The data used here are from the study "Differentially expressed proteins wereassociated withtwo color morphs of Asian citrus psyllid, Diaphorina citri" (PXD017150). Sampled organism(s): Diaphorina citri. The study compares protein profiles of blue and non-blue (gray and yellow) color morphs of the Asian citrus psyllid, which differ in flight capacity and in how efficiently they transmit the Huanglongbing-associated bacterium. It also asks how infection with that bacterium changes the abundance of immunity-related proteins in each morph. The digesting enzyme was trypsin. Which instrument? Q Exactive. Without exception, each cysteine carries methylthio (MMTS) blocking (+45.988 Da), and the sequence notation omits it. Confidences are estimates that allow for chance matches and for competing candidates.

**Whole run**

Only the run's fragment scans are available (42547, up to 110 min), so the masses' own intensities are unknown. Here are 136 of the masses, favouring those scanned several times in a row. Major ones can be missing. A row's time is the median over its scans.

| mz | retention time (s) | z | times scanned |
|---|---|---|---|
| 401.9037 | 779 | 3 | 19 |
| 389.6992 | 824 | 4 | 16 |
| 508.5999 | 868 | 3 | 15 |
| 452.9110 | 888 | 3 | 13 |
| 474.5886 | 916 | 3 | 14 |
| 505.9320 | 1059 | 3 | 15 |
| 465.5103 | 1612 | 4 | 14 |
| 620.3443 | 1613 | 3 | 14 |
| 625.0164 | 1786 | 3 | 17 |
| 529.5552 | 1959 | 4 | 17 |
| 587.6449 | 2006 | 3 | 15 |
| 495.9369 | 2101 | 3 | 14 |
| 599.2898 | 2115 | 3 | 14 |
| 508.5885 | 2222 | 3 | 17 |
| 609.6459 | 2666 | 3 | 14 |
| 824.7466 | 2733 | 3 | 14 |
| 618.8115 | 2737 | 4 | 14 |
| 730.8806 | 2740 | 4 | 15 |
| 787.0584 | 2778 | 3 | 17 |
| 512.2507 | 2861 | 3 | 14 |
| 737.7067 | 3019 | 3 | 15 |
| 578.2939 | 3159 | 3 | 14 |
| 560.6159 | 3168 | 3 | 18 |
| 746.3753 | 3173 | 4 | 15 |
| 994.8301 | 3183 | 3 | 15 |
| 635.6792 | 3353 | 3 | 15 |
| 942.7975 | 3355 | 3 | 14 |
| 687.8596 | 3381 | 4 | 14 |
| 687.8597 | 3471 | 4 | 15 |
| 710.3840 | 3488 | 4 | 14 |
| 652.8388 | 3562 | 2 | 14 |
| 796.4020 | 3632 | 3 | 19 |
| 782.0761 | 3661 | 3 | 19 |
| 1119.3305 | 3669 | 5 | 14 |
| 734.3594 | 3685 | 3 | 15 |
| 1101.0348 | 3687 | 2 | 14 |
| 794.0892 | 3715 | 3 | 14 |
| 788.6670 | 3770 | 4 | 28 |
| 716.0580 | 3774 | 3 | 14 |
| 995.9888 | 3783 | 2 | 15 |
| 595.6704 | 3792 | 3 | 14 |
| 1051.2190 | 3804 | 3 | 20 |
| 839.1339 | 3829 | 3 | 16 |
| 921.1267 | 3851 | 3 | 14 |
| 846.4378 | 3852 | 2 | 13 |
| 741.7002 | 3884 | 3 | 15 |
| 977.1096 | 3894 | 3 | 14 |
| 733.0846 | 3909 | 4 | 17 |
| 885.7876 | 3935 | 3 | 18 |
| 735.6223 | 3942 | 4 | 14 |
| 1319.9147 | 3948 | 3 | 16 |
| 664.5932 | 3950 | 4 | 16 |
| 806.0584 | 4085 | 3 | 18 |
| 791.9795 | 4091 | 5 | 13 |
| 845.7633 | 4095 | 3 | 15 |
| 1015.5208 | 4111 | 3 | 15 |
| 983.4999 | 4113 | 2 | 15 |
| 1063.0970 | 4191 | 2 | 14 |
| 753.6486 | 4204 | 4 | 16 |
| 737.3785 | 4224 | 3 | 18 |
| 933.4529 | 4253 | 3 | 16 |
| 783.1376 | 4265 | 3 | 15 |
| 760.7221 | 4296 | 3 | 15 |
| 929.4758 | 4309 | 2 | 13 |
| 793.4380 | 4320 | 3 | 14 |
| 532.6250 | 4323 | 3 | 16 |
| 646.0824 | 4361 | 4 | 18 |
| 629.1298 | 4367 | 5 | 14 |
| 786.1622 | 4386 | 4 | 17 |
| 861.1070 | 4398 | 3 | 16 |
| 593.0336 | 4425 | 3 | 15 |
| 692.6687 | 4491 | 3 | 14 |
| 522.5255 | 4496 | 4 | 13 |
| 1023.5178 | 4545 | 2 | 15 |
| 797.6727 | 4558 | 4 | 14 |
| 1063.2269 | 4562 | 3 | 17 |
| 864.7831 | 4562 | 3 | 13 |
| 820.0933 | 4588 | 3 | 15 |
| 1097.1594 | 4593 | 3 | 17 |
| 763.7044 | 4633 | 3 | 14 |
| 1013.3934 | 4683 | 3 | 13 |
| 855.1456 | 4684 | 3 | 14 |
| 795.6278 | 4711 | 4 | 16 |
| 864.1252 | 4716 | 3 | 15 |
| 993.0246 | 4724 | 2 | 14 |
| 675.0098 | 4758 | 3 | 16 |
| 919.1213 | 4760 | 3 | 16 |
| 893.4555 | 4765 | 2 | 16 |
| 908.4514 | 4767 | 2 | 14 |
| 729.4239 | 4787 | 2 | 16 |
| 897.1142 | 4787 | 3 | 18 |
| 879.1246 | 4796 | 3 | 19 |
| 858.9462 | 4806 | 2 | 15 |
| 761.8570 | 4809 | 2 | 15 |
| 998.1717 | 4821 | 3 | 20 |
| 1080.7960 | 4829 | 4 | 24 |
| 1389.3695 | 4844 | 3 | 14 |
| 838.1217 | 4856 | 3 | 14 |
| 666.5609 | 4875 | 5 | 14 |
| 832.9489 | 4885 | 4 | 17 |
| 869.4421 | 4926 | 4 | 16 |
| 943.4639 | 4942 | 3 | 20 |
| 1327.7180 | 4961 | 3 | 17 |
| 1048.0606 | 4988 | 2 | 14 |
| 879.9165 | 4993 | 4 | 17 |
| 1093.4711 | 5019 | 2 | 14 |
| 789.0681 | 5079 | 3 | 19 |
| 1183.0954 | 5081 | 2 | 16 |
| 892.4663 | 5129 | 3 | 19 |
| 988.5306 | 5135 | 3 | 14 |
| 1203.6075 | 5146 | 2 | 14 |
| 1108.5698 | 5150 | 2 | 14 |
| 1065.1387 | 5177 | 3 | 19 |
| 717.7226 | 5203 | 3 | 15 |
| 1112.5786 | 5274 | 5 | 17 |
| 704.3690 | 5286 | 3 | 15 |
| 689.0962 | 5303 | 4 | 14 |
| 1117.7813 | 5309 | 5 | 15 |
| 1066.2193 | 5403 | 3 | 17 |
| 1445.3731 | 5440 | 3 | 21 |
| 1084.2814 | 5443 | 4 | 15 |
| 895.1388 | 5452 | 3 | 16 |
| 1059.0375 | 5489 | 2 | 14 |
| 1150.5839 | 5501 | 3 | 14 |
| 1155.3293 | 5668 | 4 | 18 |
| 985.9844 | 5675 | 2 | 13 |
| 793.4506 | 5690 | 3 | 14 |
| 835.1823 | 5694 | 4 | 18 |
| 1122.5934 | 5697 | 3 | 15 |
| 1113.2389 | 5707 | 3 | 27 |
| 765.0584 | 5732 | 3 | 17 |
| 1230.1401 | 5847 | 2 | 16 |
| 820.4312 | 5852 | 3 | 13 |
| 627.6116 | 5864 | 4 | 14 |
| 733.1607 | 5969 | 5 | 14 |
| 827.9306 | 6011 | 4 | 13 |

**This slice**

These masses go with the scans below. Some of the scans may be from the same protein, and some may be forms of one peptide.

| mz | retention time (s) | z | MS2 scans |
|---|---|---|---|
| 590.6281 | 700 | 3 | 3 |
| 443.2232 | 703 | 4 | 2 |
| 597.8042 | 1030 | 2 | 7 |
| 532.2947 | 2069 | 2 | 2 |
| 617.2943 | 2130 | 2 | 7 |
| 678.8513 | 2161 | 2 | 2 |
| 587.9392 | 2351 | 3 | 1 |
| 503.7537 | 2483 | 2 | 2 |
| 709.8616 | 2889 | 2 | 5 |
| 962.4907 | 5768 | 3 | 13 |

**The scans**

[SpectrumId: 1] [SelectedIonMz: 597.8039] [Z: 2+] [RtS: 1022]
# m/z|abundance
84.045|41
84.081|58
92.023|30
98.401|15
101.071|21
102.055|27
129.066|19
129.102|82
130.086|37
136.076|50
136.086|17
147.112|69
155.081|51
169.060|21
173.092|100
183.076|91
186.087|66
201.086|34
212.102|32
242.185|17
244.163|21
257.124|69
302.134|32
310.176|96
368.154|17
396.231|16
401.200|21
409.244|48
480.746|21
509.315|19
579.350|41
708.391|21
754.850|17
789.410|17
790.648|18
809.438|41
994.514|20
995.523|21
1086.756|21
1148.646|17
Interpreted peaks:
y1 +K 147.112
y2 +Y 310.176
y3 +V 409.244
y5 +AV 579.350
y6 +E 708.391
y7 +T 809.438
y9 +GQ 994.514
b2 +EA 201.086
y1-H2O 129.102
y1-NH3 130.086
b2-H2O 183.076
b4-H2O 368.154
a1 102.055
a2 173.092
int AG 129.066
int GQ 186.087
int AGQ 257.124
int TEA 302.134
int TEAV 401.200
imm E-H2O 84.045
imm K-NH3 84.081
imm Q 101.071
imm Y 136.076
y9 isotope 995.523
Proposed sequence: EAGQTEAVVYK [near certain]
From: Triosephosphate isomerase (LOC103511512, A0A1S4EEH3)

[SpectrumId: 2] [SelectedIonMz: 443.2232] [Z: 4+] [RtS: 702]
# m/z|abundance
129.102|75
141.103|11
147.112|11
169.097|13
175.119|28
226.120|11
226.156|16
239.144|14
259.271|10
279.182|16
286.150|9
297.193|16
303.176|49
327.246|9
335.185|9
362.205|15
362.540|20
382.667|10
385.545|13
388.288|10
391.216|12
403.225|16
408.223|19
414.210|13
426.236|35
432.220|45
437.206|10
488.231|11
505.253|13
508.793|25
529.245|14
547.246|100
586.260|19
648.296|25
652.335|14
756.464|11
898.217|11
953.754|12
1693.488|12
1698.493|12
Interpreted peaks:
y1 +R 175.119
y2 +Q 303.176
y3 +E 432.220
y4 +D 547.246
y5 +T 648.296
b2 +KP 226.156
b3 +A 297.193
b4 +E 426.236
b6 +PE 652.335
b9++ +DKN 505.253
y2-NH3 286.150
y3-H2O 414.210
y4-H2O 529.245
b3-H2O 279.182
b4-H2O 408.223
int PA-CO 141.103
int PA 169.097
Proposed sequence: KPAEPEDKNLTDEQR [near certain]
From: Stress-induced-phosphoprotein 1 (LOC103505476, A0A3Q0IKA0)

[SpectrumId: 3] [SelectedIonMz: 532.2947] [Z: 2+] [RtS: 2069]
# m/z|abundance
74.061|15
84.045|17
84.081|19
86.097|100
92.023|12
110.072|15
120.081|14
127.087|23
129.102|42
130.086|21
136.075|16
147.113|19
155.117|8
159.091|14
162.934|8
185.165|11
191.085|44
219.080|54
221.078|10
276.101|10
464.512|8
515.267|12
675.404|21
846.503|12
Interpreted peaks:
y1 +K 147.113
y6 675.404
b2 +M(ox)A 219.080
b3 +G 276.101
y1-H2O 129.102
y1-NH3 130.086
a2 191.085
imm Q-NH3 84.045
imm K-NH3 84.081
imm L/I 86.097
Proposed sequence: M(ox)AGLSIQSLK [very likely]
From: Putative mitochondrial NADH dehydrogenase (Ubiquinone) 1 alpha subcomplex (Q0PXZ1)

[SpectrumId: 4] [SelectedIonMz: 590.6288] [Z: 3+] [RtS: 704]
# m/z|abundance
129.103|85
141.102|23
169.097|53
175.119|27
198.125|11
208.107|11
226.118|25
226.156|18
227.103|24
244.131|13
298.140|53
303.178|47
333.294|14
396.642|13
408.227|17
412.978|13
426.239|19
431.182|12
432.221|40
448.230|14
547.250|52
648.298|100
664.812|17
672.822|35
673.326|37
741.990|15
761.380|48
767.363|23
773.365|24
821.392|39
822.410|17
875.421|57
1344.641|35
Same neutral mass as scan 2, in a different charge state and at about the same time. The peaks in common include scan 2's b2, b4, y1, y2, y3, y4 and y5.
Interpreted peaks:
y1 +R 175.119
y2 +Q 303.178
y3 +E 432.221
y4 +D 547.250
y5 +T 648.298
y6 +L 761.380
y7 +N 875.421
y11 1344.641
y11++ 672.822
y14++ +PAE 821.392
b2 +KP 226.156
b4 +AE 426.239
b7 +PED 767.363
b8++ +K 448.230
b4-H2O 408.227
int PA-CO 141.102
int PA 169.097
int EP 227.103
int DK 244.131
int PAE 298.140
y11++ isotope 673.326
Proposed sequence: KPAEPEDKNLTDEQR [near certain]
From: Stress-induced-phosphoprotein 1 (LOC103505476, A0A3Q0IKA0)

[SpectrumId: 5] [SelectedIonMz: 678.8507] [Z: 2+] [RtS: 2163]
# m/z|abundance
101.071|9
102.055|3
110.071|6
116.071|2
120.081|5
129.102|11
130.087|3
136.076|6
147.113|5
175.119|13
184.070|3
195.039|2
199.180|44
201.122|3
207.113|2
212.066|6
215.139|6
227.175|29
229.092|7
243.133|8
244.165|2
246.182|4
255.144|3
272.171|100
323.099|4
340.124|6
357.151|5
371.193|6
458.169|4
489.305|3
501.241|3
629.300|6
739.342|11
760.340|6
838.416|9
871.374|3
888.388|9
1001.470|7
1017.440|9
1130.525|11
Interpreted peaks:
y1 +R 175.119
y2 +P 272.171
y4 +ND 501.241
y5 +Q 629.300
y6 +M 760.340
y8 +EQ 1017.440
y9 +L 1130.525
b2 +LI 227.175
y2-NH3 255.144
y7-NH3 871.374
a2 199.180
int LE-CO 215.139
int LE 243.133
int LEQ 371.193
imm Q 101.071
imm E 102.055
Proposed sequence: LILEQMQNDPR [near certain]
From: Stress-induced-phosphoprotein 1 (LOC103505476, A0A3Q0IKA0)

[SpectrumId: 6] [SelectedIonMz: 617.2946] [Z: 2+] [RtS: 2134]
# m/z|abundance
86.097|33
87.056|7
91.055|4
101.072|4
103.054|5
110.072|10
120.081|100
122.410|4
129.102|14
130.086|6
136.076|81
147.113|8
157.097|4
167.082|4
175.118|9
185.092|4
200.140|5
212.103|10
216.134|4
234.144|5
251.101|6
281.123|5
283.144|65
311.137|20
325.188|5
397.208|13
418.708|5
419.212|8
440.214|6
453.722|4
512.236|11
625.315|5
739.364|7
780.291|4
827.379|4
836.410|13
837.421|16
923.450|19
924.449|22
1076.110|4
Interpreted peaks:
y1 +K 147.113
y2 +S 234.144
y3 +Y 397.208
y4 +D 512.236
y5 +I 625.315
y6 +N 739.364
y7 +P 836.410
y7++ 418.708
y8 +S 923.450
b2 +FY 311.137
y1-H2O 129.102
y1-NH3 130.086
y2-H2O 216.134
y8-NH3++ 453.722
a2 283.144
int SP-CO 157.097
int SP-H2O 167.082
int SP 185.092
int PN 212.103
int YS 251.101
int PNI 325.188
int PNID 440.214
imm L/I 86.097
imm N 87.056
imm F 120.081
imm Y 136.076
y8 isotope 924.449
Proposed sequence: FYSPNIDYSK [near certain]
From: Putative mitochondrial NADH dehydrogenase (Ubiquinone) 1 alpha subcomplex (Q0PXZ1)

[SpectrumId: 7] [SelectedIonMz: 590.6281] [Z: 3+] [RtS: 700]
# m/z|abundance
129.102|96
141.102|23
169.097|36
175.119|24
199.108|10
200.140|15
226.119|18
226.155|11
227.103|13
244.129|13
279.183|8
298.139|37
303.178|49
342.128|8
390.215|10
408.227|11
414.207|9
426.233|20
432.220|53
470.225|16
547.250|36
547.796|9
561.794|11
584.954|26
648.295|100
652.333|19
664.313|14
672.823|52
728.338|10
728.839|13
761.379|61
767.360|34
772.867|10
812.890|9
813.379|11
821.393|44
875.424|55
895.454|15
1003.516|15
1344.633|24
The same neutral mass as scan 2, in a different charge state and at about the same time. Shared peaks include that scan's b2, b4, b6, y1, y2, y3, y4 and y5.
Interpreted peaks:
y1 +R 175.119
y2 +Q 303.178
y3 +E 432.220
y4 +D 547.250
y5 +T 648.295
y6 +L 761.379
y7 +N 875.424
y8 +K 1003.516
y11 +PED 1344.633
y11++ 672.823
y13++ +AE 772.867
y14++ +P 821.393
b2 +KP 226.155
b4 +AE 426.233
b6 +PE 652.333
b7 +D 767.360
b8 +K 895.454
b10++ +NL 561.794
y3-H2O 414.207
y11-NH3++ 664.313
y12-H2O++ 728.338
y12-NH3++ 728.839
y14-NH3++ 812.890
b3-H2O 279.183
b4-H2O 408.227
prec-NH3+++ 584.954
int PA-CO 141.102
int PA 169.097
int EP-CO 199.108
int EP 227.103
int DK 244.129
int PAE 298.139
int PED 342.128
int PEDK 470.225
Proposed sequence: KPAEPEDKNLTDEQR [near certain]
From: Stress-induced-phosphoprotein 1 (LOC103505476, A0A3Q0IKA0)

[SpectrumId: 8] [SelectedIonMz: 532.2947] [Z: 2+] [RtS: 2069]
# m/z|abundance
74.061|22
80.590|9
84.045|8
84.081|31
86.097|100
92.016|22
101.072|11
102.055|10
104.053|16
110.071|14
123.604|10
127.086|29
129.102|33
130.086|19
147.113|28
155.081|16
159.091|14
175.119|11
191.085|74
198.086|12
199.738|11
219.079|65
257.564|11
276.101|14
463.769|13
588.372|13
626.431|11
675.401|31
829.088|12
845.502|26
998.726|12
The same precursor as scan 3 and at about the same time. The peaks in common include that scan's b2, b3, y1 and y6.
Interpreted peaks:
y1 +K 147.113
y5 588.372
y6 +S 675.401
y8 +GL 845.502
b2 +M(ox)A 219.079
b3 +G 276.101
y1-H2O 129.102
y1-NH3 130.086
b2-CH4SO 155.081
a2 191.085
imm Q-NH3 84.045
imm K-NH3 84.081
imm L/I 86.097
imm Q 101.072
imm M 104.053
Proposed sequence: M(ox)AGLSIQSLK [near certain]
From: Putative mitochondrial NADH dehydrogenase (Ubiquinone) 1 alpha subcomplex (Q0PXZ1)

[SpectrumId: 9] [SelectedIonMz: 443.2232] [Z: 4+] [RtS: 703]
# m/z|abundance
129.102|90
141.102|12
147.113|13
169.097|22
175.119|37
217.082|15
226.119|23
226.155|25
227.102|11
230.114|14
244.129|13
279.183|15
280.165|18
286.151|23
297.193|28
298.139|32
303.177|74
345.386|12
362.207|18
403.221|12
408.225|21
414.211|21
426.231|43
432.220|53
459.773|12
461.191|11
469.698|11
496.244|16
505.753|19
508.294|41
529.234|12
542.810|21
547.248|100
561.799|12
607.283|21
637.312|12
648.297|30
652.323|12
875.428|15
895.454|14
The same precursor as scan 2 and at about the same time. Shared peaks include that scan's b3, b4, b6, y1, y2, y3, y4 and y5.
Interpreted peaks:
y1 +R 175.119
y2 +Q 303.177
y3 +E 432.220
y4 +D 547.248
y5 +T 648.297
y7 +NL 875.428
b2 +KP 226.155
b3 +A 297.193
b4 +E 426.231
b6 +PE 652.323
b8 +DK 895.454
b10++ +NL 561.799
y2-NH3 286.151
y3-H2O 414.211
y4-H2O 529.234
b3-H2O 279.183
b3-NH3 280.165
b4-H2O 408.225
b9-H2O++ 496.244
int PA-CO 141.102
int PA 169.097
int TD 217.082
int EP 227.102
int DK 244.129
int PAE 298.139
Proposed sequence: KPAEPEDKNLTDEQR [near certain]
From: Stress-induced-phosphoprotein 1 (LOC103505476, A0A3Q0IKA0)

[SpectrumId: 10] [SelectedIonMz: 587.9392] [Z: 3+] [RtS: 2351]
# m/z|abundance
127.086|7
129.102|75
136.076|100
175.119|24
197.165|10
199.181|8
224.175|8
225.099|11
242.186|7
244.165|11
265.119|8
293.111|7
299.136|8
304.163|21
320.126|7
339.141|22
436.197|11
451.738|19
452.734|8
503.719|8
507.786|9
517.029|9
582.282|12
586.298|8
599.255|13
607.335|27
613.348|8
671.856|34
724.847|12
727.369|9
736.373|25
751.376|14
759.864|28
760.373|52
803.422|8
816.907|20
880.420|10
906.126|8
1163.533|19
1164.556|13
Interpreted peaks:
y6 751.376
y7 +E 880.420
y9 +PW 1163.533
y9++ 582.282
b2 +HS 225.099
b3 +N 339.141
b4 +P 436.197
b5 +Y 599.255
y1-H2O 129.102
int SNP 299.136
imm Y 136.076
Proposed sequence: HSNPYPWEEFRDGK [very likely]
From: Putative mitochondrial NADH dehydrogenase (Ubiquinone) 1 alpha subcomplex (Q0PXZ1)

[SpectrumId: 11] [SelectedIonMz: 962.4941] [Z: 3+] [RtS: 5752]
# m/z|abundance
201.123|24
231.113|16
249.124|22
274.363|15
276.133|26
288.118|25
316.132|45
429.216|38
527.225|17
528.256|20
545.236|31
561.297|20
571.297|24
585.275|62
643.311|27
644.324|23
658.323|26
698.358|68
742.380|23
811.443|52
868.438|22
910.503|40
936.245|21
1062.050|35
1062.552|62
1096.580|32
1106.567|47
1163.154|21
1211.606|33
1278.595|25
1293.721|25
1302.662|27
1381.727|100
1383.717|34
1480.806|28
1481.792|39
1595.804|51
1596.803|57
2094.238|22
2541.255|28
Interpreted peaks:
y4 528.256
y5 +G 585.275
y6 +L 698.358
y7 +I 811.443
y8 +V 910.503
y9 +W 1096.580
y10 +D 1211.606
y12 +GI 1381.727
y13 +V 1480.806
y14 +D 1595.804
y19++ 1062.050
b3 +GAF 276.133
b6-H2O 545.236
b7-H2O 658.323
int LS 201.123
int FT-H2O 231.113
int FT 249.124
int TGE 288.118
int PAM(ox) 316.132
int PAM(ox)L 429.216
int PAM(ox)LVD 643.311
y19++ isotope 1062.552
y14 isotope 1596.803
Proposed sequence: GAFTGELSPAM(ox)LVDVGIDWVILGHSER [very likely]
From: Triosephosphate isomerase (LOC103511512, A0A1S4EEH3)

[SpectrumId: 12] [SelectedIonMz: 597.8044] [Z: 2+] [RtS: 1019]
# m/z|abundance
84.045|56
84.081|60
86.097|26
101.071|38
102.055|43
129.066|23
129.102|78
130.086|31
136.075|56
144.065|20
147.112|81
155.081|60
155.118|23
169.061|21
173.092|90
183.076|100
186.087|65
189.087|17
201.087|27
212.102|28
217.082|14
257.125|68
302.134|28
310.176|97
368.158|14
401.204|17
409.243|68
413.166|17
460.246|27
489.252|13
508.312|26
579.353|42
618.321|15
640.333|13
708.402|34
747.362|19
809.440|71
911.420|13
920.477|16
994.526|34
The same precursor as scan 1 and at about the same time. Recurring here: that scan's b2, y1, y2, y3, y5, y7 and y9.
Interpreted peaks:
y1 +K 147.112
y2 +Y 310.176
y3 +V 409.243
y4 +V 508.312
y5 +A 579.353
y7 +TE 809.440
y9 +GQ 994.526
b2 +EA 201.087
y1-H2O 129.102
y1-NH3 130.086
y8-NH3 920.477
y8-H2O++ 460.246
y9-NH3++ 489.252
b2-H2O 183.076
b4-H2O 368.158
a1 102.055
a2 173.092
int AG 129.066
int GQ 186.087
int AGQ 257.125
int TEA 302.134
int TEAV 401.204
imm E-H2O 84.045
imm K-NH3 84.081
imm Q 101.071
imm Y 136.075
Proposed sequence: EAGQTEAVVYK [near certain]
From: Triosephosphate isomerase (LOC103511512, A0A1S4EEH3)

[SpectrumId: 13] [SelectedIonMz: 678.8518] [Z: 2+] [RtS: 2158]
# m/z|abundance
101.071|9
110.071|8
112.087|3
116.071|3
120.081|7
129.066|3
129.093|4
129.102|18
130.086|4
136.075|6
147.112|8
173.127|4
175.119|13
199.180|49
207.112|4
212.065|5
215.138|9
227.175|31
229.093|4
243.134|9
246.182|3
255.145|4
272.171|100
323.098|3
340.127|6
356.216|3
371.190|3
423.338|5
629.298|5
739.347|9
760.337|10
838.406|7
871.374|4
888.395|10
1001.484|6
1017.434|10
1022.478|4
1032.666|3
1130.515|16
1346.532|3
The same precursor as scan 5 and at about the same time. Recurring here: scan 5's b2, y1, y2, y5, y6, y8 and y9.
Interpreted peaks:
y1 +R 175.119
y2 +P 272.171
y5 +QND 629.298
y6 +M 760.337
y7 +Q 888.395
y8 +E 1017.434
y9 +L 1130.515
b2 +LI 227.175
y2-NH3 255.145
y7-NH3 871.374
a2 199.180
int LE-CO 215.138
int LE 243.134
int ILE 356.216
int LEQ 371.190
imm Q 101.071
imm R-NH3 112.087
Proposed sequence: LILEQMQNDPR [near certain]
From: Stress-induced-phosphoprotein 1 (LOC103505476, A0A3Q0IKA0)

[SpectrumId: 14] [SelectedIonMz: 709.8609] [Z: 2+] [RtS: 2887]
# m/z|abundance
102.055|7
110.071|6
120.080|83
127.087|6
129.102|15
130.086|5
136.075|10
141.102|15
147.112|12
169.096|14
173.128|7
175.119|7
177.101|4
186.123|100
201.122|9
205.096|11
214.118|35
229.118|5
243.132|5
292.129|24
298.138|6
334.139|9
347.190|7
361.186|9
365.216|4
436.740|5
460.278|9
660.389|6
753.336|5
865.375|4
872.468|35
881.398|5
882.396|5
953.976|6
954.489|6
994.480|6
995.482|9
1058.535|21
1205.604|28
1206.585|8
Interpreted peaks:
y1 +K 147.112
y3 +AE 347.190
y4 +I 460.278
y6 +SL 660.389
y8 +PD 872.468
y8++ 436.740
y10 +GE 1058.535
y11 +F 1205.604
b2 +NV 214.118
b3 +F 361.186
y1-H2O 129.102
y1-NH3 130.086
a2 186.123
int SL-CO 173.128
int FG-CO 177.101
int SL 201.122
int FG 205.096
int FGE 334.139
imm E 102.055
imm F 120.080
Proposed sequence: NVFGEPDSLIAEK [near certain]
From: Triosephosphate isomerase (LOC103511512, A0A1S4EEH3)

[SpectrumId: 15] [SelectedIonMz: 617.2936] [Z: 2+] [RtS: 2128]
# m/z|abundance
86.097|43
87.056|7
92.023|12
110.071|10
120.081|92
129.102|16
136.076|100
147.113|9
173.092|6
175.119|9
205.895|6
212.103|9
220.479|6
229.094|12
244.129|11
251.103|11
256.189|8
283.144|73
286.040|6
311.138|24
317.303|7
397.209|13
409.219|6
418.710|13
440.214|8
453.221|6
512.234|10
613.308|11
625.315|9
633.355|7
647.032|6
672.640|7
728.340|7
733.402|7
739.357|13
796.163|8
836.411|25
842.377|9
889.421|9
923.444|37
The same precursor as scan 6 and at about the same time. Shared peaks include scan 6's y1, y3, y4, y5, y6, y7, y7++ and y8.
Interpreted peaks:
y1 +K 147.113
y3 +YS 397.209
y4 +D 512.234
y5 +I 625.315
y6 +N 739.357
y7 +P 836.411
y7++ 418.710
y8 +S 923.444
b2 +FY 311.138
y1-H2O 129.102
y8-H2O++ 453.221
a2 283.144
int PN 212.103
int YS 251.103
int PNID 440.214
imm L/I 86.097
imm N 87.056
imm F 120.081
imm Y 136.076
Proposed sequence: FYSPNIDYSK [near certain]
From: Putative mitochondrial NADH dehydrogenase (Ubiquinone) 1 alpha subcomplex (Q0PXZ1)

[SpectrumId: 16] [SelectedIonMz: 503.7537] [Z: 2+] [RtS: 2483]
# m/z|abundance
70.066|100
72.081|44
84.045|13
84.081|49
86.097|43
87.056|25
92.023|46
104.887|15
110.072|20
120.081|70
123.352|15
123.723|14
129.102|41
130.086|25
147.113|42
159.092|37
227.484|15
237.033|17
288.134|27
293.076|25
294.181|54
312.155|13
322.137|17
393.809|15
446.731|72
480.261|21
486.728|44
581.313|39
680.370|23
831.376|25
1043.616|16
Interpreted peaks:
y1 +K 147.113
y2 +F 294.181
y3 +W 480.261
y4 +T 581.313
y5 +V 680.370
y7++ +PD 446.731
y1-H2O 129.102
y1-NH3 130.086
a1 87.056
int TW 288.134
int PDV 312.155
imm P 70.066
imm V 72.081
imm K-NH3 84.081
imm F 120.081
imm W 159.092
Proposed sequence: NPDVTWFK [near certain]
From: Putative mitochondrial NADH dehydrogenase (Ubiquinone) 1 alpha subcomplex (Q0PXZ1)

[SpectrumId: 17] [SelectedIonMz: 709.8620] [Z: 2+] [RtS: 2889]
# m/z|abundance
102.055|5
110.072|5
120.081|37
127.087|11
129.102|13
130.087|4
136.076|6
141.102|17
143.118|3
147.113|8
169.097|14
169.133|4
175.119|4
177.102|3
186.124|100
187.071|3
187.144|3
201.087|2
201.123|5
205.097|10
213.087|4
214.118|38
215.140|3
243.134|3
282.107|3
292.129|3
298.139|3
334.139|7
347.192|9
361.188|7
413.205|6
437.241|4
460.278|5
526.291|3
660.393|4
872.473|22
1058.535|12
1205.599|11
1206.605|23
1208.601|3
The same precursor as scan 14 and at about the same time. Recurring here: that scan's b3, y1, y3, y4, y6, y8, y10 and y11.
Interpreted peaks:
y1 +K 147.113
y3 +AE 347.192
y4 +I 460.278
y6 +SL 660.393
y8 +PD 872.473
y10 +GE 1058.535
y11 +F 1205.599
b2 +NV 214.118
b3 +F 361.188
y1-H2O 129.102
y1-NH3 130.087
a2 186.124
int FG-CO 177.102
int GE 187.071
int AE 201.087
int SL 201.123
int FG 205.097
int PD 213.087
int FGE 334.139
int PDSL 413.205
int PDSLI 526.291
imm E 102.055
imm F 120.081
Proposed sequence: NVFGEPDSLIAEK [near certain]
From: Triosephosphate isomerase (LOC103511512, A0A1S4EEH3)

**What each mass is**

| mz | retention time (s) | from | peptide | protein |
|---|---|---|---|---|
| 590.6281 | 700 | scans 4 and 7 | KPAEPEDKNLTDEQR | Stress-induced-phosphoprotein 1 (A0A3Q0IKA0) |
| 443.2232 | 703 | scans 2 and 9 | KPAEPEDKNLTDEQR | Stress-induced-phosphoprotein 1 (A0A3Q0IKA0) |
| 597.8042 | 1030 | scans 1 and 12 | EAGQTEAVVYK | Triosephosphate isomerase (A0A1S4EEH3) |
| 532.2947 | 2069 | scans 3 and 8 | M(ox)AGLSIQSLK | Putative mitochondrial NADH dehydrogenase (Ubiquinone) 1 alpha subcomplex (Q0PXZ1) |
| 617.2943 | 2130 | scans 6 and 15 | FYSPNIDYSK | Putative mitochondrial NADH dehydrogenase (Ubiquinone) 1 alpha subcomplex (Q0PXZ1) |
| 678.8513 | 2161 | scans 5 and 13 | LILEQMQNDPR | Stress-induced-phosphoprotein 1 (A0A3Q0IKA0) |
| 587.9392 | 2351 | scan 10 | HSNPYPWEEFRDGK | Putative mitochondrial NADH dehydrogenase (Ubiquinone) 1 alpha subcomplex (Q0PXZ1) |
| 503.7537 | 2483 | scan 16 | NPDVTWFK | Putative mitochondrial NADH dehydrogenase (Ubiquinone) 1 alpha subcomplex (Q0PXZ1) |
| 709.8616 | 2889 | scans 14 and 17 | NVFGEPDSLIAEK | Triosephosphate isomerase (A0A1S4EEH3) |
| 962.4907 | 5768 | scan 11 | GAFTGELSPAM(ox)LVDVGIDWVILGHSER | Triosephosphate isomerase (A0A1S4EEH3) |

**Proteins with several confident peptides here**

- Scans 1, 11, 12, 14 and 17: 3 peptides of Triosephosphate isomerase (LOC103511512, A0A1S4EEH3). These scans cover residues 71-97, 99-111 and 134-144 of its 149 residues.
- Scans 2, 4, 5, 7, 9 and 13: 2 peptides of Stress-induced-phosphoprotein 1 (LOC103505476, A0A3Q0IKA0). These scans cover residues 333-347 and 627-637 of its 664 residues.
- Scans 3, 6, 8, 10, 15 and 16: 4 peptides of Putative mitochondrial NADH dehydrogenase (Ubiquinone) 1 alpha subcomplex (Q0PXZ1). These scans cover residues 1-10, 40-61 and 65-74 of its 84 residues.